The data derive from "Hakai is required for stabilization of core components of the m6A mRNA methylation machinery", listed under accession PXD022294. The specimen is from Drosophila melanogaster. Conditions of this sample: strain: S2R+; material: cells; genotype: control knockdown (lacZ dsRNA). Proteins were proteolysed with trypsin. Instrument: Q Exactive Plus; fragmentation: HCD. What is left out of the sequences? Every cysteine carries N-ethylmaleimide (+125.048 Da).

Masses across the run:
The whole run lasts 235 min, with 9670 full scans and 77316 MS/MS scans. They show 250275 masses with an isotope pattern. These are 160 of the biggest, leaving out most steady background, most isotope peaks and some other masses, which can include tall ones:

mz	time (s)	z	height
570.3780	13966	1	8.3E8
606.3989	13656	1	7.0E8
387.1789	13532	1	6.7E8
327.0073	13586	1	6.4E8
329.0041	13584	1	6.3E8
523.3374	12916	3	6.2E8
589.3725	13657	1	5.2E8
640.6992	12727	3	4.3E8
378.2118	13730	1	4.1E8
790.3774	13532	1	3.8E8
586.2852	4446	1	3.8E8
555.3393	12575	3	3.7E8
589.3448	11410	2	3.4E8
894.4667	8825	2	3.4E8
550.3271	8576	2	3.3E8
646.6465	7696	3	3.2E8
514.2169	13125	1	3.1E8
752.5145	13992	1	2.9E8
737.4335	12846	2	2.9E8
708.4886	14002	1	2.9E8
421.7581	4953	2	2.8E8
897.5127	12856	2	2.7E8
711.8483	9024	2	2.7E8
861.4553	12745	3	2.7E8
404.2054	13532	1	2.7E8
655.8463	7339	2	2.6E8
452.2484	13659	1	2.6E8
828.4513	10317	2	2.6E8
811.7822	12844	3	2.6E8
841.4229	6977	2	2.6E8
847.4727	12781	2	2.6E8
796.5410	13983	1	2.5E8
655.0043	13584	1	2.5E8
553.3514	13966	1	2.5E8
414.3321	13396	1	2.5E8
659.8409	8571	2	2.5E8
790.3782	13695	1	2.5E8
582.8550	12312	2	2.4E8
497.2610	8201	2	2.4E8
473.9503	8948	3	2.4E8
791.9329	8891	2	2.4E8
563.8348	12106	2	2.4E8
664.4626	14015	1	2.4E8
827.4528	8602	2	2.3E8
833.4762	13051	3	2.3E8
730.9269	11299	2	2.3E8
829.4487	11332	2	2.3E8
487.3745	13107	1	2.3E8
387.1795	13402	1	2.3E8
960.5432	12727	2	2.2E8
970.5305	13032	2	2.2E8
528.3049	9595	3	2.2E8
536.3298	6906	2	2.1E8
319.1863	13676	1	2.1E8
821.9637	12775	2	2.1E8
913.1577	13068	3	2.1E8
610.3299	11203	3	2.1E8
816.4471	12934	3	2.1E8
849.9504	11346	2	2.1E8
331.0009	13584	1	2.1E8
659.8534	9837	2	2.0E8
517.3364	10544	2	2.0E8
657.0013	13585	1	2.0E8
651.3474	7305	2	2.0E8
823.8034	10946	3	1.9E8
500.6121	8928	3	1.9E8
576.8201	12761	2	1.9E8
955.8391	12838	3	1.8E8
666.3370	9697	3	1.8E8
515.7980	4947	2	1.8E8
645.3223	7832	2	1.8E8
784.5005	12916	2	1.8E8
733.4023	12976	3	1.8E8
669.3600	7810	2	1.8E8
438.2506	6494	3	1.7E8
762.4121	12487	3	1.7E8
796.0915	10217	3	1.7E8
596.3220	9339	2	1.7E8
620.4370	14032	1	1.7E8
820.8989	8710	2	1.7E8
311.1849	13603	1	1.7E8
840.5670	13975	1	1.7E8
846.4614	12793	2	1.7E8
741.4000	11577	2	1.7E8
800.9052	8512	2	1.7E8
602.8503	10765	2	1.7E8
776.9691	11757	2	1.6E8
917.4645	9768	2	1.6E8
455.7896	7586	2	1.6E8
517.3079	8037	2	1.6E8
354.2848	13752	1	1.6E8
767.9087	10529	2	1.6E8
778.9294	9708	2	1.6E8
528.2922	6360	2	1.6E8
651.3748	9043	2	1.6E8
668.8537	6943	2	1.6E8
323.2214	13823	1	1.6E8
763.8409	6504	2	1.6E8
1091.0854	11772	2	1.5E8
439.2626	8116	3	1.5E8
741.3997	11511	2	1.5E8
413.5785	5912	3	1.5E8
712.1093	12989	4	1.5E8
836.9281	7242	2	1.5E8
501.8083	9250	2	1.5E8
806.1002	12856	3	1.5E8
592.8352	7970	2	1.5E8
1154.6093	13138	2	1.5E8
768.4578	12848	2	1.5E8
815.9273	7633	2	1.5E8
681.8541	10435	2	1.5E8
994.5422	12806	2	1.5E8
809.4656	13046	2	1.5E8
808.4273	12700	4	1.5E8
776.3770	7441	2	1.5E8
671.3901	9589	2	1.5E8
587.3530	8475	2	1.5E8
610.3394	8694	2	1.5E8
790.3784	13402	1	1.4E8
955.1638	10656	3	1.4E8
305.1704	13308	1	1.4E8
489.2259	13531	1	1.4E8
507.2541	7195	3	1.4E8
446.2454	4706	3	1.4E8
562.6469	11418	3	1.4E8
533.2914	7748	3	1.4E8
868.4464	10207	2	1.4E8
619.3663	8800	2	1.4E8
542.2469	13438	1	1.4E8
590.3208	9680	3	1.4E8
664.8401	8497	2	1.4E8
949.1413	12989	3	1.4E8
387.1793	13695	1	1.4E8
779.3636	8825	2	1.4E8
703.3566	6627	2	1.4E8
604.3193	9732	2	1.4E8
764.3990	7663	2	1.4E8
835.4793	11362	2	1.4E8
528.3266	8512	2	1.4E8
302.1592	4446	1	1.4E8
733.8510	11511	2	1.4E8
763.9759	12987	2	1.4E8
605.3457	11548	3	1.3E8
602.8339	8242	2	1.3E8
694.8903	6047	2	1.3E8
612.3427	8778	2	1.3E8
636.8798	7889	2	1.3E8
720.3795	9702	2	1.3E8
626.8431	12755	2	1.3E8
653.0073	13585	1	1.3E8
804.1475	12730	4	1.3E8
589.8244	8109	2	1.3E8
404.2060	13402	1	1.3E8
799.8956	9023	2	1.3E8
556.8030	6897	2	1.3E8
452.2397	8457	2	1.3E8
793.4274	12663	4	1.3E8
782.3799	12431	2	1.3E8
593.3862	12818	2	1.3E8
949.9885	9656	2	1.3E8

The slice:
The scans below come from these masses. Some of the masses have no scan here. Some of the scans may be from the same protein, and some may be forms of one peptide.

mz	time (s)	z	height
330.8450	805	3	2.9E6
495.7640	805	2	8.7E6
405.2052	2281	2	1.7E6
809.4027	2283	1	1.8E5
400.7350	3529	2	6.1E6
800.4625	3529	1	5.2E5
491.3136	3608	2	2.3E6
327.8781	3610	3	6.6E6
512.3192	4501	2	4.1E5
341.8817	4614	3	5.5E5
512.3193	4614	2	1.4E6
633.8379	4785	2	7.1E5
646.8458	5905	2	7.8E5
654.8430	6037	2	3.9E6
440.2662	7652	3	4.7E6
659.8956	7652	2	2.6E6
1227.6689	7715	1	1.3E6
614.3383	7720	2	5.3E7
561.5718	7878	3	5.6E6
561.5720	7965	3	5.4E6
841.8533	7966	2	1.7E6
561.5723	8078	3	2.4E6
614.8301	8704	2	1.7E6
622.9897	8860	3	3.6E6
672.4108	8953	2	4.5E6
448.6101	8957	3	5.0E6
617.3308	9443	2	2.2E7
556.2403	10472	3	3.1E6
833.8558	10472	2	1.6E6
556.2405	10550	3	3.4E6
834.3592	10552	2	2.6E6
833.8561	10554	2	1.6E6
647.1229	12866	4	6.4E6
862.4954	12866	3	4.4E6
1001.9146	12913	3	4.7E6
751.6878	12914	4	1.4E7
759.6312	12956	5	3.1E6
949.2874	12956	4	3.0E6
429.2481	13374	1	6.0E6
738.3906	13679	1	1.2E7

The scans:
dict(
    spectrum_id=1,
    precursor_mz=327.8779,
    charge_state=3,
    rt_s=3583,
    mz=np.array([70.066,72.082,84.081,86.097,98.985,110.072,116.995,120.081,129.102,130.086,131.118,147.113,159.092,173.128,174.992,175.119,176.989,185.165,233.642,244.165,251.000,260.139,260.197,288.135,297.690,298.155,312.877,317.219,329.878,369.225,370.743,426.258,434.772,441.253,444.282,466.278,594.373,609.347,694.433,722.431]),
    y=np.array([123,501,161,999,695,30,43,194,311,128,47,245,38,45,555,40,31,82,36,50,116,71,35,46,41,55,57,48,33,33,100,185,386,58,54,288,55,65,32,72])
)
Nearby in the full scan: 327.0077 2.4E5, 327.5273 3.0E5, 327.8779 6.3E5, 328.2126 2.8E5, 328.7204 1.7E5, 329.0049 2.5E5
Ions assigned:
70.07 → immonium P
72.08 → immonium V
84.08 → immonium K-NH3
86.10 → immonium L/I
129.10 → y1-H2O
130.09 → y1-NH3
147.11 → y1
244.17 → y5++
260.20 → y2
317.22 → y3
370.74 → y7++
426.26 → y8-NH3++
434.77 → y8++
694.43 → a7
722.43 → b7
ID: LQRPAVGIK
Probability correct: 0.98
Close rivals: none in contention
Source protein: Coatomer subunit alpha (alphaCOP, Q9W0B8)

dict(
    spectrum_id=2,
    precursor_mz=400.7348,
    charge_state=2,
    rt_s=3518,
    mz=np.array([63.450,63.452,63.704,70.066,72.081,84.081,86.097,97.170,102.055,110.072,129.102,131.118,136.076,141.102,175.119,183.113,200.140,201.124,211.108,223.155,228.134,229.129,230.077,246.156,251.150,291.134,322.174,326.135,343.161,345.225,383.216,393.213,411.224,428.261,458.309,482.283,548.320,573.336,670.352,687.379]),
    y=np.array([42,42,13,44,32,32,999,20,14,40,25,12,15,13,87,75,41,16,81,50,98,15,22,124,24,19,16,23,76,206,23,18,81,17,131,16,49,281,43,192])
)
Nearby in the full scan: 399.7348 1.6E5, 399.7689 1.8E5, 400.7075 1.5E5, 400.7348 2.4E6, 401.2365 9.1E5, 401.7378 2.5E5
Ions assigned:
72.08 → immonium V
86.10 → immonium L/I
175.12 → y1
200.14 → a2
211.11 → b2-NH3
228.13 → b2
229.13 → y2-NH3
230.08 → ND internal
246.16 → y2
326.14 → b3-NH3
343.16 → b3
345.23 → y3
458.31 → y4
573.34 → y5
670.35 → y6-NH3
687.38 → y6
ID: LNDLVAR
Probability correct: 0.99
Close rivals: none in contention
Source protein: Coatomer subunit alpha (alphaCOP, Q9W0B8)

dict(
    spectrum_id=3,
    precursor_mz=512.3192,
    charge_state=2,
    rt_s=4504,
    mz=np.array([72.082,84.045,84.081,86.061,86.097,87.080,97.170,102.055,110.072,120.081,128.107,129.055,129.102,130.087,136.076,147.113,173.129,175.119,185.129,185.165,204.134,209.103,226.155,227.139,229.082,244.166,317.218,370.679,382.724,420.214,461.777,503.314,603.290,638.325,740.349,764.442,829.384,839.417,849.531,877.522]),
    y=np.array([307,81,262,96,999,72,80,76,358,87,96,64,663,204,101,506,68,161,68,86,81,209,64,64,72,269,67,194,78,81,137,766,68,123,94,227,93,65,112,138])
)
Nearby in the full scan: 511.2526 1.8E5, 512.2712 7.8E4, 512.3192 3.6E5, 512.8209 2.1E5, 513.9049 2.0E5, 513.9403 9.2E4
Relative to scan 1, this peptide measures about 42.01 Da heavier. Recurring here: that scan's y1, y3 and y5++. Shifted by that mass: scan 1's b7 to 764.44.
Ions assigned:
72.08 → immonium V
84.05 → immonium Q-NH3
84.08 → immonium K-NH3
86.10 → immonium L/I
128.11 → a1
129.10 → y1-H2O
130.09 → y1-NH3
147.11 → y1
244.17 → y5++
317.22 → y3
382.72 → b7++
503.31 → p-H2O++
764.44 → b7
849.53 → a8
877.52 → b8
ID: (ac)-LQRPAVGIK
Probability correct: 0.65
Close rivals: none in contention
Source protein: Coatomer subunit alpha (alphaCOP, Q9W0B8), if the peptide is right

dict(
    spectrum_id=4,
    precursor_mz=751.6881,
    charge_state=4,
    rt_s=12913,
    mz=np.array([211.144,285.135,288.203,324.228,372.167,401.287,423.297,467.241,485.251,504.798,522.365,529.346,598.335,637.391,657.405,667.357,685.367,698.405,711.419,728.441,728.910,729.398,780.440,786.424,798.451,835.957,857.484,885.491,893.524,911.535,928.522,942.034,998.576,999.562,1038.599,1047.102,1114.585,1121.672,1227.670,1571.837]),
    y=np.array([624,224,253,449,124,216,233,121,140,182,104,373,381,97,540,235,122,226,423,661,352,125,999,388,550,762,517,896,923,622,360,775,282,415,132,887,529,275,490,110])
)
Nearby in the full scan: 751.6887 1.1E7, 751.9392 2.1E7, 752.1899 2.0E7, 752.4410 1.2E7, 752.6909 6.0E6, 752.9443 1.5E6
Ions assigned:
211.14 → IP internal
285.14 → b2
288.20 → y2
324.23 → IPL internal
372.17 → b3
401.29 → y3
423.30 → PLLV internal
467.24 → b4-H2O
485.25 → b4
504.80 → b9++
522.37 → PLLVV internal
529.35 → y4
598.34 → b5
637.39 → PLLVVD internal
657.41 → y5
698.41 → y19+++
711.42 → b6
728.44 → y6
728.91 → y13++
780.44 → b7-H2O
786.42 → y14++
798.45 → b7
835.96 → y15++
857.48 → y7
885.49 → y16++
893.52 → b8-H2O
911.54 → b8
928.52 → y8
942.03 → y17++
998.58 → y18++
999.56 → y9
1047.10 → y19++
1114.59 → y10
1121.67 → b10
1227.67 → y11
1571.84 → y14
ID: FHSILISIPLLVVDTKLDAAEAQQLLR
Probability correct: 0.99
Close rivals: none in contention
Source protein: Coatomer subunit alpha (alphaCOP, Q9W0B8)

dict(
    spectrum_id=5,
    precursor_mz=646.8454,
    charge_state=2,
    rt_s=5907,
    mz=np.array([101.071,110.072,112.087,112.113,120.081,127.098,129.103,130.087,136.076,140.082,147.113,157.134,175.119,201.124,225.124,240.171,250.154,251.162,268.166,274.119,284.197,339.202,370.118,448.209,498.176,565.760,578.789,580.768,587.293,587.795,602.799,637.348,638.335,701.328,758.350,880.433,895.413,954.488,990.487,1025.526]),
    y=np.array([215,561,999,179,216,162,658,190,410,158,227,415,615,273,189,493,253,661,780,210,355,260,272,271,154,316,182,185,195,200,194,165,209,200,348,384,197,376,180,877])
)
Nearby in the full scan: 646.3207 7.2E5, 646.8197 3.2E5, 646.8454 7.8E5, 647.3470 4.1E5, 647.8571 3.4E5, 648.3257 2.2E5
Ions assigned:
101.07 → immonium Q
112.11 → a1
129.10 → y1-H2O
130.09 → y1-NH3
136.08 → immonium Y
147.11 → y1
240.17 → a2
250.15 → b2-H2O
268.17 → b2
339.20 → b3
638.34 → p-NH3++
880.43 → y8-NH3
954.49 → y9
1025.53 → y10
ID: (+26)-LQAGYQLTTSGK
Probability correct: 0.40
Close rivals: none in contention
Source protein: Coatomer subunit alpha (alphaCOP, Q9W0B8), if the peptide is right

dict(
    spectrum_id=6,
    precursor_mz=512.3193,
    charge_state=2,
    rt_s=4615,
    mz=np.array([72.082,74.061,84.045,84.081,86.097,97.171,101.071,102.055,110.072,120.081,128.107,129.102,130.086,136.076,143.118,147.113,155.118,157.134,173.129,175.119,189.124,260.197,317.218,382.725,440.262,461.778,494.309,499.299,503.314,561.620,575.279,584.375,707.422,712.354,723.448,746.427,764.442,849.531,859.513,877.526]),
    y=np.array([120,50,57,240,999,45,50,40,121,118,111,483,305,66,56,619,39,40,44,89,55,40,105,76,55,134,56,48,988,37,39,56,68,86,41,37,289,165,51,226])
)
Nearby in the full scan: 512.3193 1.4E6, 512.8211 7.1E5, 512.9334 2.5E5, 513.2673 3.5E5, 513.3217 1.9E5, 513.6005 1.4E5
Relative to scan 1, the neutral mass is about 42.01 Da heavier. The peaks in common include scan 1's y1, y2 and y3. Shifted by that mass: that scan's b7 to 764.44.
Ions assigned:
72.08 → immonium V
84.05 → immonium Q-NH3
84.08 → immonium K-NH3
86.10 → immonium L/I
101.07 → immonium Q
128.11 → a1
129.10 → y1-H2O
130.09 → y1-NH3
147.11 → y1
260.20 → y2
317.22 → y3
382.73 → b7++
440.26 → b3
503.31 → p-H2O++
584.38 → y6
707.42 → b6
723.45 → y7-NH3
746.43 → b7-H2O
764.44 → b7
849.53 → a8
859.51 → b8-H2O
877.53 → b8
ID: (ac)-LQRPAVGIK
Probability correct: 0.80
Close rivals: none in contention
Source protein: Coatomer subunit alpha (alphaCOP, Q9W0B8), if the peptide is right

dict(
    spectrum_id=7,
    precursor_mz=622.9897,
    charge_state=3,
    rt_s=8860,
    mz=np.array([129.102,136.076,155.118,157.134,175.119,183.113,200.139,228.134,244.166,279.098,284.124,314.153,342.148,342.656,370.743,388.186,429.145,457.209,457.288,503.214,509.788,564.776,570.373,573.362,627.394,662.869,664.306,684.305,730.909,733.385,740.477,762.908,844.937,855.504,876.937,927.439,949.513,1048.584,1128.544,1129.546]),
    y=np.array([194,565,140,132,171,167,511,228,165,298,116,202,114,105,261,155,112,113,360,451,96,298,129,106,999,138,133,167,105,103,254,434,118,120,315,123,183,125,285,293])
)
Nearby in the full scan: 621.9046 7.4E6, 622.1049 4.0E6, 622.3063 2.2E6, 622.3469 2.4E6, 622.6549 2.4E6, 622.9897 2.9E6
Ions assigned:
136.08 → immonium Y
175.12 → y1
314.15 → a2
342.15 → b2
429.15 → CAE internal
662.87 → y11++
730.91 → y13-CH4SO++
762.91 → y13++
844.94 → y14-CH4SO++
876.94 → y14++
949.51 → y8
1048.58 → y9
ID: ICAEYIVGLKM(ox)ETVR with an M+1 precursor
Probability correct: 0.90
Close rivals: none in contention
Source protein: Coatomer subunit alpha (alphaCOP, Q9W0B8)

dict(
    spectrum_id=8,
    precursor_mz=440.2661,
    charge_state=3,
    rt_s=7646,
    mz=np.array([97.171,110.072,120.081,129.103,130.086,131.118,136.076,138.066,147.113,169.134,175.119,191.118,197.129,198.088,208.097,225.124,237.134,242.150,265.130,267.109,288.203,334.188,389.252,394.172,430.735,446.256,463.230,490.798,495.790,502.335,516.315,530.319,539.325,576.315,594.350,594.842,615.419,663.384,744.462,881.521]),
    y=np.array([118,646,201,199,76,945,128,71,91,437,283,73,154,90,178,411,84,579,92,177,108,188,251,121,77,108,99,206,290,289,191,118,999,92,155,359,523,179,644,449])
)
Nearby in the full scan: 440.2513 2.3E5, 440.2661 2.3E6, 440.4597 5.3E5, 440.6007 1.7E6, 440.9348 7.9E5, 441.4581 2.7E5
Ions assigned:
110.07 → immonium H
169.13 → PV-CO internal
175.12 → y1
197.13 → PV internal
225.12 → b2-NH3
237.13 → VH internal
242.15 → b2
267.11 → HQ(deam) internal
288.20 → y2
334.19 → PVH internal
389.25 → y3
463.23 → PVHQ(deam) internal
490.80 → y8++
502.34 → y4
530.32 → y9-H2O++
539.33 → y9++
576.32 → PVHQ(deam)I internal
594.35 → y10-H2O++
594.84 → y10-NH3++
615.42 → y5
744.46 → y6
881.52 → y7
ID: LQPVHQ(deam)ILTLR
Probability correct: 0.99
Close rivals: none in contention
Source protein: Coatomer subunit alpha (alphaCOP, Q9W0B8)

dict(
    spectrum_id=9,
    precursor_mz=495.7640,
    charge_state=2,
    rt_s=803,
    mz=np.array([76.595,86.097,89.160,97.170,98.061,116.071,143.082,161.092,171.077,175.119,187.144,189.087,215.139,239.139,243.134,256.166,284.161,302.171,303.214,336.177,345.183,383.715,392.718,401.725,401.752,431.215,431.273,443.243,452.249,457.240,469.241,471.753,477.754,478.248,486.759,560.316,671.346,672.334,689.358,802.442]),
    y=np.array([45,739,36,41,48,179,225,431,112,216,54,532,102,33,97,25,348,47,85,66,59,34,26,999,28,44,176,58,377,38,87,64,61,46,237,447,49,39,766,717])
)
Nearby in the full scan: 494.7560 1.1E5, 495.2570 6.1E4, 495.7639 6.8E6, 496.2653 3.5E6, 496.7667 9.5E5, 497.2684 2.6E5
Ions assigned:
86.10 → immonium L/I
161.09 → a2
171.08 → b2-H2O
175.12 → y1
187.14 → TL-CO internal
189.09 → b2
215.14 → TL internal
243.13 → LE internal
284.16 → b3-H2O
302.17 → b3
303.21 → y2
336.18 → y5-H2O++
345.18 → y5++
392.72 → y6-H2O++
401.73 → y6++
431.22 → b4
431.27 → y3
443.24 → y7-H2O++
452.25 → y7++
486.76 → p-H2O++
560.32 → y4
671.35 → y5-H2O
672.33 → y5-NH3
689.36 → y5
802.44 → y6
ID: STLEEQKR
Probability correct: 0.99
Close rivals: none in contention
Source protein: Coatomer subunit alpha (alphaCOP, Q9W0B8)

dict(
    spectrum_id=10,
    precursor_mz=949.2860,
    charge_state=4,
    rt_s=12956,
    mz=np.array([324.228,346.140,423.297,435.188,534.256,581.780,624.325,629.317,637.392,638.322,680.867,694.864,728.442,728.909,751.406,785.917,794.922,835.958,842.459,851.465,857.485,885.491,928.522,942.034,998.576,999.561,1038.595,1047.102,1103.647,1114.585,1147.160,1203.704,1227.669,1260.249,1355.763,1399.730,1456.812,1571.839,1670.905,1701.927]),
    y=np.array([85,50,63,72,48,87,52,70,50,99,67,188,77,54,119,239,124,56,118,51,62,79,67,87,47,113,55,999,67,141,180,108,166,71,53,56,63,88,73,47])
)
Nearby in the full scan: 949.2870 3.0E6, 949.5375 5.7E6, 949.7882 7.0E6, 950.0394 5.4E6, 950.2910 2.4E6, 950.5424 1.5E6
Against scan 4, this peptide measures about 790.39 Da heavier. Recurring here: that scan's y11, y13++, y14, y15++, y16++, y17++, y18++ and y19++. Moved by the same mass: scan 4's b8 to 1701.93 (b15 here).
Ions assigned:
324.23 → IPL internal
346.14 → b3-H2O
423.30 → PLLV internal
435.19 → b4
534.26 → b5
581.78 → b10++
629.32 → b11-H2O++
637.39 → PLLVVD internal
638.32 → b11++
694.86 → b12++
728.44 → y6
728.91 → y13++
751.41 → b13++
785.92 → b14-H2O++
794.92 → b14++
835.96 → y15++
842.46 → b15-H2O++
851.47 → b15++
857.49 → y7
885.49 → y16++
928.52 → y8
942.03 → y17++
998.58 → y18++
999.56 → y9
1038.60 → y19-NH3++
1047.10 → y19++
1103.65 → y20++
1114.59 → y10
1147.16 → y21++
1203.70 → y22++
1227.67 → y11
1260.25 → y23++
1355.76 → y12
1456.81 → y13
1571.84 → y14
1670.91 → y15
1701.93 → b15
ID: FSEAVEKFHSILISIPLLVVDTKLDAAEAQQLLR
Probability correct: 0.99
Close rivals: none in contention
Source protein: Coatomer subunit alpha (alphaCOP, Q9W0B8)

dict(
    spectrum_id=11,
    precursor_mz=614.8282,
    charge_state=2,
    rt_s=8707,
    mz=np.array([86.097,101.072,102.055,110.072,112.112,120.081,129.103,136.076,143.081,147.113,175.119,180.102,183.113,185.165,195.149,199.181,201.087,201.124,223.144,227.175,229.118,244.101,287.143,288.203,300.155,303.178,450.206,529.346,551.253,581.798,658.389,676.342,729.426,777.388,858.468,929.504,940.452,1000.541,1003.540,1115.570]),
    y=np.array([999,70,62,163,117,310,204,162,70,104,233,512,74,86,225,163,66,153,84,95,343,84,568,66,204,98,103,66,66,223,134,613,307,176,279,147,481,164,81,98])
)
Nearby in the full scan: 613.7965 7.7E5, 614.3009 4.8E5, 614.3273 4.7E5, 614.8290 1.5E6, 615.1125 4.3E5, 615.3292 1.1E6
Ions assigned:
86.10 → immonium L/I
101.07 → immonium Q
102.06 → immonium E
175.12 → y1
201.12 → a2
229.12 → b2
288.20 → y2
300.16 → b3
529.35 → y4
658.39 → y5
729.43 → y6
858.47 → y7
929.50 → y8
1000.54 → y9
1115.57 → y10
ID: LDAAEAQ(deam)QLLR
Probability correct: 0.95
Close rivals: none in contention
Source protein: Coatomer subunit alpha (alphaCOP, Q9W0B8)

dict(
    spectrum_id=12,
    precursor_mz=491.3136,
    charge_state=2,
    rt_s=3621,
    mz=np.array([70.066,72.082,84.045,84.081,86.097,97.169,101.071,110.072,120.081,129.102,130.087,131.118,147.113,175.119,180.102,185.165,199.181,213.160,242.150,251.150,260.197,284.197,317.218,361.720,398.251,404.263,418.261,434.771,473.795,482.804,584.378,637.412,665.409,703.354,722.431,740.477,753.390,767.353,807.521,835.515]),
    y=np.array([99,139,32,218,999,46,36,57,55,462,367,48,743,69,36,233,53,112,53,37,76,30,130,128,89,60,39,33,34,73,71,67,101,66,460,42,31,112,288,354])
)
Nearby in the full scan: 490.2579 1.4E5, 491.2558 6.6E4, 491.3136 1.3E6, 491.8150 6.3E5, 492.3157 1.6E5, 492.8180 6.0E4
Same neutral mass as scan 1, in a different charge state. Shared peaks include scan 1's b7, y1, y2, y3 and y8++.
Ions assigned:
70.07 → immonium P
72.08 → immonium V
84.05 → immonium Q-NH3
84.08 → immonium K-NH3
86.10 → immonium L/I
101.07 → immonium Q
129.10 → y1-H2O
130.09 → y1-NH3
147.11 → y1
242.15 → b2
260.20 → y2
317.22 → y3
361.72 → b7++
398.25 → b3
418.26 → b8++
434.77 → y8++
482.80 → p-NH3++
584.38 → y6
637.41 → a6
665.41 → b6
722.43 → b7
740.48 → y7
807.52 → a8
835.52 → b8
ID: LQRPAVGIK
Probability correct: 0.99
Close rivals: none in contention
Source protein: Coatomer subunit alpha (alphaCOP, Q9W0B8)

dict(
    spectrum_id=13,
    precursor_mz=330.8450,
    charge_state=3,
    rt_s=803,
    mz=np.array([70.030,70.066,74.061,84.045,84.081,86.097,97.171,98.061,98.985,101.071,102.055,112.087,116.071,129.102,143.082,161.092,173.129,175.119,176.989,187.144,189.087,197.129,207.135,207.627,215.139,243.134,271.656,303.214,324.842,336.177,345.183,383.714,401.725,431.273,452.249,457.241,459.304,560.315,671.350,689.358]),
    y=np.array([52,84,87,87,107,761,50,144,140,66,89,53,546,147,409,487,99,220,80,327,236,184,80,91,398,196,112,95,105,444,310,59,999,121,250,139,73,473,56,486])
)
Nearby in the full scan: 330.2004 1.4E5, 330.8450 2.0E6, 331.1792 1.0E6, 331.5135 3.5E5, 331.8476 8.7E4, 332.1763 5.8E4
The same neutral mass as scan 9, at another charge and at about the same time. Shared peaks include scan 9's y1, y2, y3, y4, y5, y5++, y6++ and y7++.
Ions assigned:
74.06 → immonium T
84.05 → immonium E-H2O
84.08 → immonium K-NH3
86.10 → immonium L/I
101.07 → immonium Q
102.06 → immonium E
112.09 → immonium R-NH3
161.09 → a2
175.12 → y1
187.14 → TL-CO internal
189.09 → b2
197.13 → TL-H2O internal
207.63 → y3-NH3++
215.14 → TL internal
243.13 → LE internal
271.66 → y4-H2O++
303.21 → y2
324.84 → p-H2O+++
336.18 → y5-H2O++
345.18 → y5++
401.73 → y6++
431.27 → y3
452.25 → y7++
560.32 → y4
671.35 → y5-H2O
689.36 → y5
ID: STLEEQKR
Probability correct: 0.99
Close rivals: none in contention
Source protein: Coatomer subunit alpha (alphaCOP, Q9W0B8)

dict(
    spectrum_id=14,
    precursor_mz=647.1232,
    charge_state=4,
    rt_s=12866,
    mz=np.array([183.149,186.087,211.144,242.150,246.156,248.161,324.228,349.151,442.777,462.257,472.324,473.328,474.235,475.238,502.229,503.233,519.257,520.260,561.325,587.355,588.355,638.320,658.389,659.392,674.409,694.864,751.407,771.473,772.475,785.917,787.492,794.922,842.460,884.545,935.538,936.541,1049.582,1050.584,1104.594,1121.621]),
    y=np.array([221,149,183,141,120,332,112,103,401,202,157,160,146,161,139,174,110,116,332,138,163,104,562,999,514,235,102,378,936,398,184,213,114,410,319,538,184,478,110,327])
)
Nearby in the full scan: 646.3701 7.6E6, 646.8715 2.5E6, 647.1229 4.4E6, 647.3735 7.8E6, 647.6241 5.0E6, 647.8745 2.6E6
Against scan 10, this peptide measures about 1208.65 Da lighter. The peaks in common include that scan's b11++, b12++, b13++ and b14++. Shifted by that mass, divided by the ion's charge: scan 10's y13 to 248.16 (y2 here), y15 to 462.26 (y4 here), y19++ to 442.78 (y8++ here).
Ions assigned:
248.16 → y2
324.23 → IPL internal
442.78 → y8++
462.26 → y4
561.33 → y5
638.32 → b11++
674.41 → y6
694.86 → b12++
751.41 → b13++
785.92 → b14-H2O++
787.49 → y7
794.92 → b14++
842.46 → b15-H2O++
884.55 → y8
ID: FSEAVEKFHSILISIPLLVVDTK
Probability correct: 0.90
Close rivals: none in contention
Source protein: Coatomer subunit alpha (alphaCOP, Q9W0B8)

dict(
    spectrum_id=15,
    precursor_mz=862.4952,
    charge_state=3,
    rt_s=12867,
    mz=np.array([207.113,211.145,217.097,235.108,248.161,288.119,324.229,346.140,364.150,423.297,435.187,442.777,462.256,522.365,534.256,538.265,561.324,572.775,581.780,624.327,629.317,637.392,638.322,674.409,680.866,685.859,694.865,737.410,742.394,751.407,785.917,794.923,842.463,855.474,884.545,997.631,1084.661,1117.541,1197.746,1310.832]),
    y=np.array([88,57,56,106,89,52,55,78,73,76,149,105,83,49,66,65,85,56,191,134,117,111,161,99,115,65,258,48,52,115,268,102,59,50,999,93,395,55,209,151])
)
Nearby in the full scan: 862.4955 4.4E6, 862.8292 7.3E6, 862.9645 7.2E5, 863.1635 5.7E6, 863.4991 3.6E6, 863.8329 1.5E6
The same neutral mass as scan 14, in a different charge state and at about the same time. Shared peaks include that scan's b13++, b14++, y2, y4, y5, y6, y8 and y8++.
Ions assigned:
207.11 → a2
211.15 → IP internal
217.10 → b2-H2O
235.11 → b2
248.16 → y2
288.12 → SEA internal
324.23 → IPL internal
346.14 → b3-H2O
364.15 → b3
423.30 → PLLV internal
435.19 → b4
442.78 → y8++
462.26 → y4
522.37 → PLLVV internal
534.26 → b5
538.27 → b9++
561.32 → y5
572.78 → b10-H2O++
581.78 → b10++
629.32 → b11-H2O++
637.39 → PLLVVD internal
638.32 → b11++
674.41 → y6
685.86 → b12-H2O++
694.87 → b12++
751.41 → b13++
785.92 → b14-H2O++
794.92 → b14++
842.46 → b15-H2O++
884.55 → y8
997.63 → y9
1084.66 → y10
1197.75 → y11
1310.83 → y12
ID: FSEAVEKFHSILISIPLLVVDTK
Probability correct: 0.99
Close rivals: none in contention
Source protein: Coatomer subunit alpha (alphaCOP, Q9W0B8)

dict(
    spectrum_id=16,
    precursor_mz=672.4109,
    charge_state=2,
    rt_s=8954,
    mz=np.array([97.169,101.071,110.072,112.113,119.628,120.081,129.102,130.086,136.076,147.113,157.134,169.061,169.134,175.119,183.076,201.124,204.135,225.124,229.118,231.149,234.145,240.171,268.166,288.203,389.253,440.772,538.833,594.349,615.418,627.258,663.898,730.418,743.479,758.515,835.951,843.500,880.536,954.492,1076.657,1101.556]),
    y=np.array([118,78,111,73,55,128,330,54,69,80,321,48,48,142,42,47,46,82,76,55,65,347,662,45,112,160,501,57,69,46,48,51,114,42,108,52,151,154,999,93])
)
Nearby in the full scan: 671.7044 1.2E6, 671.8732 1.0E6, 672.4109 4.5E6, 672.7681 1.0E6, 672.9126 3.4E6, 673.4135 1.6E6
Compared with scan 8, the neutral mass is about 25.03 Da heavier. The peaks in common include that scan's y1, y2, y3 and y5.
Ions assigned:
101.07 → immonium Q
110.07 → immonium H
112.11 → a1
175.12 → y1
240.17 → a2
268.17 → b2
288.20 → y2
389.25 → y3
440.77 → y7++
538.83 → y9++
594.35 → y10-NH3++
615.42 → y5
663.90 → p-NH3++
743.48 → y6
880.54 → y7
1076.66 → y9
ID: (+26)-LQPVHQILTLR
Probability correct: 0.85
Close rivals: none in contention
Source protein: Coatomer subunit alpha (alphaCOP, Q9W0B8)

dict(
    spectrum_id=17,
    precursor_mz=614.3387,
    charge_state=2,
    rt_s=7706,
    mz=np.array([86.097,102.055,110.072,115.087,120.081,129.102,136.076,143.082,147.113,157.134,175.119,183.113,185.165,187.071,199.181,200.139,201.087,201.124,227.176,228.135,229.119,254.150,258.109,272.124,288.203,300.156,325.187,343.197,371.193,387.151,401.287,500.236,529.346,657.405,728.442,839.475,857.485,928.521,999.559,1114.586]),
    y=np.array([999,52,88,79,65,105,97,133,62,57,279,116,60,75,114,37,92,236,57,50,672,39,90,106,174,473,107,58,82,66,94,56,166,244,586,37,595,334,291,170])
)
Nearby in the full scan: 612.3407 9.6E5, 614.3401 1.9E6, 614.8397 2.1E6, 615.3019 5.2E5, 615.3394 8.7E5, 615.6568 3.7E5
Relative to scan 11, this peptide measures about 0.98 Da lighter. The peaks in common include scan 11's b2, b3, y1, y2 and y4. Shifted by that mass: scan 11's y5 to 657.41, y6 to 728.44, y7 to 857.49, y8 to 928.52, y9 to 999.56.
Ions assigned:
86.10 → immonium L/I
102.06 → immonium E
115.09 → AA-CO internal
143.08 → AA internal
175.12 → y1
187.07 → DA internal
199.18 → LL-CO internal
201.09 → AE internal
201.12 → a2
227.18 → LL internal
229.12 → b2
258.11 → DAA internal
272.12 → AAE internal
288.20 → y2
300.16 → b3
343.20 → a4
371.19 → b4
387.15 → DAAE internal
401.29 → y3
500.24 → b5
529.35 → y4
657.41 → y5
728.44 → y6
839.48 → y7-H2O
857.49 → y7
928.52 → y8
999.56 → y9
1114.59 → y10
ID: LDAAEAQQLLR
Probability correct: 0.99
Close rivals: none in contention
Source protein: Coatomer subunit alpha (alphaCOP, Q9W0B8)

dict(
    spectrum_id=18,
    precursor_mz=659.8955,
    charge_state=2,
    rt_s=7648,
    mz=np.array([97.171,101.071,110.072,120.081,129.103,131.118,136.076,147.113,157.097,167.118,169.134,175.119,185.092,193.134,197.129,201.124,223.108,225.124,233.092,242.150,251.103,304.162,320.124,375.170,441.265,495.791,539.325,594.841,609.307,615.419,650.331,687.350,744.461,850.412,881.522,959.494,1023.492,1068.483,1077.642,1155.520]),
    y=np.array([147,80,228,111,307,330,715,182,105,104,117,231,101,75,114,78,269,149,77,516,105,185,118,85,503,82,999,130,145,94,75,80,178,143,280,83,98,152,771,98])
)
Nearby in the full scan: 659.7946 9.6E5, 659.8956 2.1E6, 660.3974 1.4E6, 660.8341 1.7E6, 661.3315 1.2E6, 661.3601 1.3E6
The same neutral mass as scan 8, in a different charge state and at about the same time. The peaks in common include scan 8's b2, y1, y5, y6, y7 and y9++.
Ions assigned:
101.07 → immonium Q
110.07 → immonium H
169.13 → PV-CO internal
175.12 → y1
197.13 → PV internal
225.12 → b2-NH3
242.15 → b2
441.27 → y7++
539.33 → y9++
594.84 → y10-NH3++
615.42 → y5
687.35 → b6-NH3
744.46 → y6
881.52 → y7
1077.64 → y9
ID: LQPVHQ(deam)ILTLR
Probability correct: 0.99
Close rivals: none in contention
Source protein: Coatomer subunit alpha (alphaCOP, Q9W0B8)

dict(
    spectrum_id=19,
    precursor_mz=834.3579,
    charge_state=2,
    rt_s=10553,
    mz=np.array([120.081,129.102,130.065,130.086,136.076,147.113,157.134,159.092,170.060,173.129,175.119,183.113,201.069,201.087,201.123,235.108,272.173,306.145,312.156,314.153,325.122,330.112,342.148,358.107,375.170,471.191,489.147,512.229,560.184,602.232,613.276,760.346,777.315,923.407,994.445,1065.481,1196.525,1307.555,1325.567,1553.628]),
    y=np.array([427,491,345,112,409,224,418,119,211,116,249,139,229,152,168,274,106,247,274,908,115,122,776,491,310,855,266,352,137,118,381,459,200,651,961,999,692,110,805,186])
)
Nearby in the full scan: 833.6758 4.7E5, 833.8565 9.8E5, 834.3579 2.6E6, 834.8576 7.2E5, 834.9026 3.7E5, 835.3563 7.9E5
Ions assigned:
120.08 → immonium F
129.10 → y1-H2O
130.09 → y1-NH3
136.08 → immonium Y
147.11 → y1
235.11 → AY internal
306.15 → AAY internal
314.15 → a2
330.11 → CE-CO internal
342.15 → b2
358.11 → CE internal
375.17 → y2
471.19 → b3
489.15 → CEM internal
512.23 → y3
560.18 → CEMA internal
602.23 → b4
613.28 → y4
760.35 → y5
777.32 → y11++
923.41 → y6
994.45 → y7
1065.48 → y8
1196.53 → y9
1307.56 → y10-H2O
1325.57 → y10
1553.63 → y11
ID: LCEMAAYFTHCK with an M+1 precursor
Probability correct: 0.99
Close rivals: none in contention
Source protein: Coatomer subunit alpha (alphaCOP, Q9W0B8)

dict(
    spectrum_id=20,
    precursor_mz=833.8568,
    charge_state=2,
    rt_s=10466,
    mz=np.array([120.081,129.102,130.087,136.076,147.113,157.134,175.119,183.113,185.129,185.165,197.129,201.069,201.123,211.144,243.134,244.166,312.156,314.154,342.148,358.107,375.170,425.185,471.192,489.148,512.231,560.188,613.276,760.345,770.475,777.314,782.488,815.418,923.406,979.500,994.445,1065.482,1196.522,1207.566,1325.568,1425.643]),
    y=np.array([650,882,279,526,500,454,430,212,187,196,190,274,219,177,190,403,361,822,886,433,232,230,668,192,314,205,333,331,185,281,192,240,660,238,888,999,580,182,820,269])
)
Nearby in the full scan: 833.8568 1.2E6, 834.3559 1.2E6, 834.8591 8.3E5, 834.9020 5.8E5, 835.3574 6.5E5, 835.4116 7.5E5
Ions assigned:
120.08 → immonium F
129.10 → y1-H2O
130.09 → y1-NH3
136.08 → immonium Y
147.11 → y1
314.15 → a2
342.15 → b2
358.11 → CE internal
375.17 → y2
471.19 → b3
489.15 → CEM internal
512.23 → y3
560.19 → CEMA internal
613.28 → y4
760.35 → y5
777.31 → y11++
923.41 → y6
994.45 → y7
1065.48 → y8
1196.52 → y9
1325.57 → y10
ID: LCEMAAYFTHCK
Probability correct: 0.99
Close rivals: none in contention
Source protein: Coatomer subunit alpha (alphaCOP, Q9W0B8)

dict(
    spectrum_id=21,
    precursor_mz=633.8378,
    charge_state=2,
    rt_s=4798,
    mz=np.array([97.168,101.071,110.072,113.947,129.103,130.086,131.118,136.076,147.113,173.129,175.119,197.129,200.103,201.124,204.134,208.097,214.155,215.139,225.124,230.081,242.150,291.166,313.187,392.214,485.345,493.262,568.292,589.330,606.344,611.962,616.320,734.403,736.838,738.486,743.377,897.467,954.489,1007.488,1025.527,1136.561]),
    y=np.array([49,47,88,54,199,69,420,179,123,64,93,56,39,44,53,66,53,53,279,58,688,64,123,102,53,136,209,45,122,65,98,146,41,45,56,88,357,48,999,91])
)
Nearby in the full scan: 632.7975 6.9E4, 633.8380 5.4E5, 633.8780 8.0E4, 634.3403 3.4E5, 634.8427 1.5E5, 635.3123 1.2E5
Ions assigned:
101.07 → immonium Q
129.10 → y1-H2O
130.09 → y1-NH3
136.08 → immonium Y
147.11 → y1
197.13 → LT-H2O internal
200.10 → QA internal
204.13 → y2
214.16 → a2
215.14 → LT internal
225.12 → b2-NH3
242.15 → b2
291.17 → y3
313.19 → b3
392.21 → y4
493.26 → y5
568.29 → y11-H2O++
606.34 → y6
734.40 → y7
897.47 → y8
954.49 → y9
1025.53 → y10
1136.56 → y11-NH3
ID: LQAGYQLTTSGK
Probability correct: 0.99
Close rivals: none in contention
Source protein: Coatomer subunit alpha (alphaCOP, Q9W0B8)

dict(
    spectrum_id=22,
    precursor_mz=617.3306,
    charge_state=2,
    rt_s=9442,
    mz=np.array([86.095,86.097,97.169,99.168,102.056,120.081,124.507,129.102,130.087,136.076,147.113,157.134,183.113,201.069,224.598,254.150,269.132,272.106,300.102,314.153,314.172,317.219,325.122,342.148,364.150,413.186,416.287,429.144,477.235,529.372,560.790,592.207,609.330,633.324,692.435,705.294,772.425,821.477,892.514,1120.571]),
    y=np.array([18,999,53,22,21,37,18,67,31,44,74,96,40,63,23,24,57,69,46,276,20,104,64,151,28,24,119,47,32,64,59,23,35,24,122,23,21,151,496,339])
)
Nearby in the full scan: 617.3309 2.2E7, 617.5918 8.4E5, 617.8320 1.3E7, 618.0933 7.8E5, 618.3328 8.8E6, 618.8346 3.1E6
Ions assigned:
86.10 → immonium L/I
102.06 → immonium E
129.10 → y1-H2O
130.09 → y1-NH3
136.08 → immonium Y
147.11 → y1
272.11 → CA-CO internal
300.10 → CA internal
314.15 → a2
317.22 → y3
342.15 → b2
364.15 → AEY internal
413.19 → b3
416.29 → y4
429.14 → CAE internal
477.24 → AEYI internal
529.37 → y5
560.79 → y9++
592.21 → CAEY internal
692.44 → y6
705.29 → b5
821.48 → y7
892.51 → y8
1120.57 → y9
ID: ICAEYIVGLK
Probability correct: 0.99
Close rivals: none in contention
Source protein: Coatomer subunit alpha (alphaCOP, Q9W0B8)

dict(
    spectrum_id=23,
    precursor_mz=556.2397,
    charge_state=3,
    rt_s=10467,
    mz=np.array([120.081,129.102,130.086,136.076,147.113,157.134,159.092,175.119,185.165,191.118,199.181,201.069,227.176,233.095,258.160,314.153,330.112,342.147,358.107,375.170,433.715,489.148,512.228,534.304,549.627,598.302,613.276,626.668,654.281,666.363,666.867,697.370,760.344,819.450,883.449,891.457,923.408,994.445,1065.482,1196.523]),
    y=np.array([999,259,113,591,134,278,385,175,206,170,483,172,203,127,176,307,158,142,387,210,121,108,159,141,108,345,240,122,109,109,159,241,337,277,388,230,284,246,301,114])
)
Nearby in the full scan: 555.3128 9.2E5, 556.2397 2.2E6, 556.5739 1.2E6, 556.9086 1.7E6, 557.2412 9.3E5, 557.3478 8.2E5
Same neutral mass as scan 20, in a different charge state and at about the same time. Shared peaks include scan 20's y2, y3, y4, y5, y6, y7, y8 and y9.
Ions assigned:
120.08 → immonium F
129.10 → y1-H2O
130.09 → y1-NH3
136.08 → immonium Y
147.11 → y1
314.15 → a2
330.11 → CE-CO internal
342.15 → b2
358.11 → CE internal
375.17 → y2
489.15 → CEM internal
512.23 → y3
613.28 → y4
654.28 → y10-H2O++
760.34 → y5
923.41 → y6
994.45 → y7
1065.48 → y8
1196.52 → y9
ID: LCEMAAYFTHCK
Probability correct: 0.99
Close rivals: none in contention
Source protein: Coatomer subunit alpha (alphaCOP, Q9W0B8)

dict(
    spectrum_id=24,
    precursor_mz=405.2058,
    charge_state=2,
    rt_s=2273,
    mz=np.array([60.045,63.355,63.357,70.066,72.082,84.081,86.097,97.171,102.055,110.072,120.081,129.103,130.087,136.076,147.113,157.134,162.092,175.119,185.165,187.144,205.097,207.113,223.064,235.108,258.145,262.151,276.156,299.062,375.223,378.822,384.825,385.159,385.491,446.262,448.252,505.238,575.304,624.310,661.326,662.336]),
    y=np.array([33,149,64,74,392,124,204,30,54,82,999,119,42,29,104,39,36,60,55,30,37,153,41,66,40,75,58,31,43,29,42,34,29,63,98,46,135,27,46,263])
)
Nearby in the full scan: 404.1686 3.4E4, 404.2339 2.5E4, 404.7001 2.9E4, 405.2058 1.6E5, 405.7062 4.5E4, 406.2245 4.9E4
Ions assigned:
60.05 → immonium S
72.08 → immonium V
84.08 → immonium K-NH3
102.06 → immonium E
120.08 → immonium F
129.10 → y1-H2O
130.09 → y1-NH3
147.11 → y1
207.11 → a2
235.11 → b2
258.15 → y2-H2O
276.16 → y2
375.22 → y3
446.26 → y4
575.30 → y5
662.34 → y6
ID: FSEAVEK
Probability correct: 0.99
Close rivals: none in contention
Source protein: Coatomer subunit alpha (alphaCOP, Q9W0B8)

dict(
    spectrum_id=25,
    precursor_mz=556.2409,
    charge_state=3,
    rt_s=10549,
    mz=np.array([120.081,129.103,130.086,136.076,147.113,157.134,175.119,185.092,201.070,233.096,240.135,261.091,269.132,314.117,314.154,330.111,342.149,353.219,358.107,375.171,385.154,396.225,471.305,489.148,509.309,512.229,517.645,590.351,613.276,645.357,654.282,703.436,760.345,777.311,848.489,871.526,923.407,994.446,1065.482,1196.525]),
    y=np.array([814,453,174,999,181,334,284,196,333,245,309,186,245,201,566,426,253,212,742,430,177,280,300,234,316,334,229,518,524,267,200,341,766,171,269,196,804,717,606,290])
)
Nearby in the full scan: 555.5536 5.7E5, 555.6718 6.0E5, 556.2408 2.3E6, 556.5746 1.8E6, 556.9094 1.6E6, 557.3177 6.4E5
Same neutral mass as scan 20, in a different charge state. Shared peaks include that scan's y3, y4, y5, y6, y7, y8, y9 and y11++.
Ions assigned:
120.08 → immonium F
129.10 → y1-H2O
130.09 → y1-NH3
136.08 → immonium Y
147.11 → y1
233.10 → EM-CO internal
261.09 → EM internal
314.15 → a2
330.11 → CE-CO internal
342.15 → b2
358.11 → CE internal
375.17 → y2
489.15 → CEM internal
512.23 → y3
613.28 → y4
654.28 → y10-H2O++
760.35 → y5
777.31 → y11++
923.41 → y6
994.45 → y7
1065.48 → y8
1196.53 → y9
ID: LCEMAAYFTHCK
Probability correct: 0.99
Close rivals: none in contention
Source protein: Coatomer subunit alpha (alphaCOP, Q9W0B8)
Probably mixed in: LPGIQPLEILDSIKK (3+), giving b5 509.31, y5 590.35, y6 703.44, b8 848.49

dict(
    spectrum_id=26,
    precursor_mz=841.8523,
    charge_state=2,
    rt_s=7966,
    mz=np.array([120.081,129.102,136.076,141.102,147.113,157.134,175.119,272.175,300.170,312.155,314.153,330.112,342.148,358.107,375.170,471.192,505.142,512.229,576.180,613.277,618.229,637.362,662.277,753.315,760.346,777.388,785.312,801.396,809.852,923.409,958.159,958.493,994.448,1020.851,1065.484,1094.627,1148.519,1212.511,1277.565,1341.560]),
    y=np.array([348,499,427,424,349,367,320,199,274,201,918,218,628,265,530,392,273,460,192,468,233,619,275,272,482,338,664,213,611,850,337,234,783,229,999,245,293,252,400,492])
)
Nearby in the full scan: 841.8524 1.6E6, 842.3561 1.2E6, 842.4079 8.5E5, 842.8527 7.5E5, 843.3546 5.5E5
Relative to scan 25, the neutral mass is about 15.99 Da heavier. The peaks in common include scan 25's y1, y2, y3, y4, y5, y6, y7 and y8. Moved by the same mass, divided by the ion's charge: scan 25's y9 to 1212.51, y11++ to 785.31.
Ions assigned:
120.08 → immonium F
129.10 → y1-H2O
136.08 → immonium Y
147.11 → y1
314.15 → a2
330.11 → CE-CO internal
342.15 → b2
358.11 → CE internal
375.17 → y2
471.19 → b3
505.14 → CEM(ox) internal
512.23 → y3
576.18 → CEM(ox)A internal
613.28 → y4
618.23 → b4
662.28 → y10-H2O++
753.32 → y11-CH4SO++
760.35 → y5
785.31 → y11++
809.85 → p-CH4SO++
923.41 → y6
994.45 → y7
1065.48 → y8
1148.52 → y9-CH4SO
1212.51 → y9
1277.57 → y10-CH4SO
1341.56 → y10
ID: LCEM(ox)AAYFTHCK
Probability correct: 0.99
Close rivals: none in contention
Source protein: Coatomer subunit alpha (alphaCOP, Q9W0B8)

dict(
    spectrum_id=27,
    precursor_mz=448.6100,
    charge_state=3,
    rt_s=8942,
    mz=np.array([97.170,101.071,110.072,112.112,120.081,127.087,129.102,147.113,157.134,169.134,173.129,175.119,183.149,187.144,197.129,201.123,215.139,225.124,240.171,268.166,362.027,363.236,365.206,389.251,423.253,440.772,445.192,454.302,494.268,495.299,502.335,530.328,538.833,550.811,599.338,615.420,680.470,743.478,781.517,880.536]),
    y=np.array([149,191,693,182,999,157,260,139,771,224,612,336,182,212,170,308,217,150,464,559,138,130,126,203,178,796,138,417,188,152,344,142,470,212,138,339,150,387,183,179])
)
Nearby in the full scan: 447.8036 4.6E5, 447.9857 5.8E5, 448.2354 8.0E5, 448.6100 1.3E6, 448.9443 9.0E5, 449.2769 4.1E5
Same neutral mass as scan 16, in a different charge state and at about the same time. Recurring here: scan 16's b2, y1, y3, y5, y6, y7, y7++ and y9++.
Ions assigned:
101.07 → immonium Q
110.07 → immonium H
112.11 → a1
169.13 → PV-CO internal
175.12 → y1
187.14 → LT-CO internal
197.13 → PV internal
215.14 → LT internal
240.17 → a2
268.17 → b2
363.24 → y6-H2O++
365.21 → b6++
389.25 → y3
440.77 → y7++
502.34 → y4
538.83 → y9++
615.42 → y5
743.48 → y6
880.54 → y7
ID: (+26)-LQPVHQILTLR
Probability correct: 0.75
Close rivals: none in contention
Source protein: Coatomer subunit alpha (alphaCOP, Q9W0B8), if the peptide is right

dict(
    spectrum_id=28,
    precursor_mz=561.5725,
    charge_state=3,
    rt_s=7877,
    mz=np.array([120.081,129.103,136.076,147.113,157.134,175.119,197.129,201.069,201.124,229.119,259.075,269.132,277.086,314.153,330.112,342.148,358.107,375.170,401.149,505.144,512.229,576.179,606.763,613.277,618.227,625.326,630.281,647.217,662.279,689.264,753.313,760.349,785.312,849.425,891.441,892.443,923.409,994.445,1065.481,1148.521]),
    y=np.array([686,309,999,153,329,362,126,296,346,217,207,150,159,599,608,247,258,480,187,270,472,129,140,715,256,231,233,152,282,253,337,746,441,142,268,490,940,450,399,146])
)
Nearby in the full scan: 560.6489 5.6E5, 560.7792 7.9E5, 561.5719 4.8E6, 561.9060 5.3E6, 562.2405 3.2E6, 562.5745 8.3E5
Same neutral mass as scan 26, at another charge. Shared peaks include that scan's y2, y3, y4, y5, y6, y7, y8 and y11++.
Ions assigned:
120.08 → immonium F
129.10 → y1-H2O
136.08 → immonium Y
147.11 → y1
259.08 → EM(ox)-H2O internal
277.09 → EM(ox) internal
314.15 → a2
330.11 → CE-CO internal
342.15 → b2
358.11 → CE internal
375.17 → y2
505.14 → CEM(ox) internal
512.23 → y3
576.18 → CEM(ox)A internal
606.76 → y9++
613.28 → y4
618.23 → b4
662.28 → y10-H2O++
689.26 → b5
753.31 → y11-CH4SO++
760.35 → y5
785.31 → y11++
923.41 → y6
994.45 → y7
1065.48 → y8
1148.52 → y9-CH4SO
ID: LCEM(ox)AAYFTHCK
Probability correct: 0.99
Close rivals: none in contention
Source protein: Coatomer subunit alpha (alphaCOP, Q9W0B8)

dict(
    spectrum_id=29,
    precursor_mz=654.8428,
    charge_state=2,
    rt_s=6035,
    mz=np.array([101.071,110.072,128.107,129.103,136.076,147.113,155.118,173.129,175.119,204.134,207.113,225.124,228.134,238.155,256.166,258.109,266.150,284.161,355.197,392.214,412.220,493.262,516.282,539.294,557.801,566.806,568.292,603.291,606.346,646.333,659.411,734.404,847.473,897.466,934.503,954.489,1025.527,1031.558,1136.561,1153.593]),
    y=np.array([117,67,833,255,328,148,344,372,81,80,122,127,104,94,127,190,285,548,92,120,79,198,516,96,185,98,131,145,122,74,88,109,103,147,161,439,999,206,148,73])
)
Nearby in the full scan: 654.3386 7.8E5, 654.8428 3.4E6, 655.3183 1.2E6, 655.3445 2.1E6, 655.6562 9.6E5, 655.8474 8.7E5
Against scan 21, this peptide measures about 42.01 Da heavier. Shared peaks include scan 21's y2, y4, y5, y6, y7, y8, y9 and y10. Shifted by that mass: scan 21's b2 to 284.16, b3 to 355.20.
Ions assigned:
101.07 → immonium Q
128.11 → a1
129.10 → y1-H2O
136.08 → immonium Y
147.11 → y1
204.13 → y2
256.17 → a2
266.15 → b2-H2O
284.16 → b2
355.20 → b3
392.21 → y4
412.22 → b4
493.26 → y5
568.29 → y11-H2O++
606.35 → y6
646.33 → p-NH3++
734.40 → y7
897.47 → y8
954.49 → y9
1025.53 → y10
1136.56 → y11-NH3
1153.59 → y11
ID: (ac)-LQAGYQLTTSGK
Probability correct: 0.85
Close rivals: none in contention
Source protein: Coatomer subunit alpha (alphaCOP, Q9W0B8)

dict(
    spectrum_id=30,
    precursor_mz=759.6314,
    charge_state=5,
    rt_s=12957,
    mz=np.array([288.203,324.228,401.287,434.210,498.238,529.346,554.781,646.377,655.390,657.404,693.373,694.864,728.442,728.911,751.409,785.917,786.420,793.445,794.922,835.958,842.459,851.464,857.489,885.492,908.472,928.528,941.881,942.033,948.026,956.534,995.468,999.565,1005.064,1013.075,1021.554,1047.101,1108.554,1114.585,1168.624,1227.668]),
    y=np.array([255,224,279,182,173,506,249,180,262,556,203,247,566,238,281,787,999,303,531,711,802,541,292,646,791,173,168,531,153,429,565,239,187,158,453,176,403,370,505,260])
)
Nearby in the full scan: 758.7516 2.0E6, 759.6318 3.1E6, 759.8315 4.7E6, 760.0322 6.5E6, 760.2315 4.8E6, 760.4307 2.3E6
Same neutral mass as scan 10, in a different charge state and at about the same time. The peaks in common include scan 10's y9, y10, y11, y13++, y15++, y16++, y17++ and y19++.
Ions assigned:
288.20 → y2
324.23 → IPL internal
401.29 → y3
529.35 → y4
657.40 → y5
694.86 → b12++
728.44 → y6
728.91 → y13++
751.41 → b13++
785.92 → b14-H2O++
786.42 → y14++
794.92 → b14++
835.96 → y15++
842.46 → b15-H2O++
851.46 → b15++
857.49 → y7
885.49 → y16++
928.53 → y8
942.03 → y17++
948.03 → b17-NH3++
956.53 → b17++
999.57 → y9
1013.08 → b18++
1047.10 → y19++
1114.59 → y10
1227.67 → y11
ID: FSEAVEKFHSILISIPLLVVDTKLDAAEAQQLLR
Probability correct: 0.99
Close rivals: none in contention
Source protein: Coatomer subunit alpha (alphaCOP, Q9W0B8)

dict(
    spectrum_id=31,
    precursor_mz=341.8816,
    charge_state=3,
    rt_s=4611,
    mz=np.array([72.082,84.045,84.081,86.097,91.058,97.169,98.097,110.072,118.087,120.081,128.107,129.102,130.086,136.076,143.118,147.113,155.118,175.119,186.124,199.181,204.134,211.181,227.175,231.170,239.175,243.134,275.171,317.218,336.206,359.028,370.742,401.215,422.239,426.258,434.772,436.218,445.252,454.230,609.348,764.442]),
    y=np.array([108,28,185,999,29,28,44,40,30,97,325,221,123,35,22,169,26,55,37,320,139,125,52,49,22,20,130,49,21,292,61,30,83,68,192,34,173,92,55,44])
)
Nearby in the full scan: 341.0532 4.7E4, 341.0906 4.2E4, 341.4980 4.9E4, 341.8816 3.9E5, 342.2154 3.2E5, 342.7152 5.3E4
Against scan 12, this peptide measures about 42.01 Da heavier. Recurring here: scan 12's y1, y3 and y8++. Moved by the same mass: that scan's b7 to 764.44.
Ions assigned:
72.08 → immonium V
84.05 → immonium Q-NH3
84.08 → immonium K-NH3
86.10 → immonium L/I
128.11 → a1
129.10 → y1-H2O
130.09 → y1-NH3
147.11 → y1
317.22 → y3
336.21 → p-NH3+++
370.74 → y7++
426.26 → y8-NH3++
434.77 → y8++
764.44 → b7
ID: (ac)-LQRPAVGIK
Probability correct: 0.85
Close rivals: none in contention
Source protein: Coatomer subunit alpha (alphaCOP, Q9W0B8)

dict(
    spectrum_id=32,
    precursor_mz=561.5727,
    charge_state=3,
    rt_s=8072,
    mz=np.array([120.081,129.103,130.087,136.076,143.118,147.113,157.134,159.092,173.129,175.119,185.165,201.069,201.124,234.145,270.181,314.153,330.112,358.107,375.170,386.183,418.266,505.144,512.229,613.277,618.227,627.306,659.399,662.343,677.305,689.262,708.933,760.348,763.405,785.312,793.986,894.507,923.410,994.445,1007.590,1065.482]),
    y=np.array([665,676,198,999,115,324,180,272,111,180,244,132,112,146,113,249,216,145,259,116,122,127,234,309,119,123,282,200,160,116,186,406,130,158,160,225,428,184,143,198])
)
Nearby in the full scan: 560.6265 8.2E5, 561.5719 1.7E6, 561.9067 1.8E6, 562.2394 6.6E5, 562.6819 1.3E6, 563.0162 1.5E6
Same precursor as scan 28, but 3 min later. The peaks in common include that scan's y2, y3, y4, y5, y6, y7, y8 and y11++.
Ions assigned:
120.08 → immonium F
129.10 → y1-H2O
130.09 → y1-NH3
136.08 → immonium Y
147.11 → y1
314.15 → a2
330.11 → CE-CO internal
358.11 → CE internal
375.17 → y2
386.18 → FTH internal
505.14 → CEM(ox) internal
512.23 → y3
613.28 → y4
618.23 → b4
689.26 → b5
760.35 → y5
785.31 → y11++
923.41 → y6
994.45 → y7
1065.48 → y8
ID: LCEM(ox)AAYFTHCK
Probability correct: 0.99
Close rivals: none in contention
Source protein: Coatomer subunit alpha (alphaCOP, Q9W0B8)

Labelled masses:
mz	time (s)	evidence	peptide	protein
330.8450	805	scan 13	STLEEQKR	alphaCOP
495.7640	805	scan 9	STLEEQKR	alphaCOP
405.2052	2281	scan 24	FSEAVEK	alphaCOP
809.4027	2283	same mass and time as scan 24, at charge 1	FSEAVEK	alphaCOP
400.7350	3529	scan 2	LNDLVAR	alphaCOP
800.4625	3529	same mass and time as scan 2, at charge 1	LNDLVAR	alphaCOP
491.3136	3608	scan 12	LQRPAVGIK	alphaCOP
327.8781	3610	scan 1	LQRPAVGIK	alphaCOP
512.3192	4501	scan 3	(ac)-LQRPAVGIK (uncertain)	alphaCOP, if the peptide is right
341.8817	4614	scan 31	(ac)-LQRPAVGIK	alphaCOP
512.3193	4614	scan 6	(ac)-LQRPAVGIK (uncertain)	alphaCOP, if the peptide is right
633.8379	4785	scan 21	LQAGYQLTTSGK	alphaCOP
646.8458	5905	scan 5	(+26)-LQAGYQLTTSGK (only a guess)	alphaCOP, if the peptide is right
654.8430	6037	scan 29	(ac)-LQAGYQLTTSGK	alphaCOP
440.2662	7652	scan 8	LQPVHQ(deam)ILTLR	alphaCOP
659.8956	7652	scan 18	LQPVHQ(deam)ILTLR	alphaCOP
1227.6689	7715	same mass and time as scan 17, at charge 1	LDAAEAQQLLR	alphaCOP
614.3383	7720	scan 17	LDAAEAQQLLR	alphaCOP
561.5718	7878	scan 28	LCEM(ox)AAYFTHCK	alphaCOP
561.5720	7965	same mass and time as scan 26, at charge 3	LCEM(ox)AAYFTHCK	alphaCOP
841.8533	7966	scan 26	LCEM(ox)AAYFTHCK	alphaCOP
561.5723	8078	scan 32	LCEM(ox)AAYFTHCK	alphaCOP
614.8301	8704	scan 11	LDAAEAQ(deam)QLLR	alphaCOP
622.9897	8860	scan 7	ICAEYIVGLKM(ox)ETVR with an M+1 precursor	alphaCOP
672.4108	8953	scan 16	(+26)-LQPVHQILTLR	alphaCOP
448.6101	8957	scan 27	(+26)-LQPVHQILTLR (uncertain)	alphaCOP, if the peptide is right
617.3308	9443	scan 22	ICAEYIVGLK	alphaCOP
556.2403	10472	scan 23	LCEMAAYFTHCK	alphaCOP
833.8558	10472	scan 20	LCEMAAYFTHCK	alphaCOP
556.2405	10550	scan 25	LCEMAAYFTHCK	alphaCOP
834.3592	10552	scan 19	LCEMAAYFTHCK with an M+1 precursor	alphaCOP
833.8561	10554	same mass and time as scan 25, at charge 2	LCEMAAYFTHCK	alphaCOP
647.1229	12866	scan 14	FSEAVEKFHSILISIPLLVVDTK	alphaCOP
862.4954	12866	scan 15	FSEAVEKFHSILISIPLLVVDTK	alphaCOP
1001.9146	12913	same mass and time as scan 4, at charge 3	FHSILISIPLLVVDTKLDAAEAQQLLR	alphaCOP
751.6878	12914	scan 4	FHSILISIPLLVVDTKLDAAEAQQLLR	alphaCOP
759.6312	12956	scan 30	FSEAVEKFHSILISIPLLVVDTKLDAAEAQQLLR	alphaCOP
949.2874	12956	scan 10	FSEAVEKFHSILISIPLLVVDTKLDAAEAQQLLR	alphaCOP
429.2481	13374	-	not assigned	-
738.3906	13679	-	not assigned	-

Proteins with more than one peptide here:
- Scans 1, 2, 4, 7, 8, 9, 10, 11, 12, 13, 14, 15, 16, 17, 18, 19, 20, 21, 22, 23, 24, 25, 26, 28, 29, 30, 31 and 32: 13 peptides of Coatomer subunit alpha (alphaCOP, Q9W0B8). These scans cover residues 1004-1080 and 1086-1116 of its 1234 residues. Scans 3, 5, 6 and 27 may belong here too.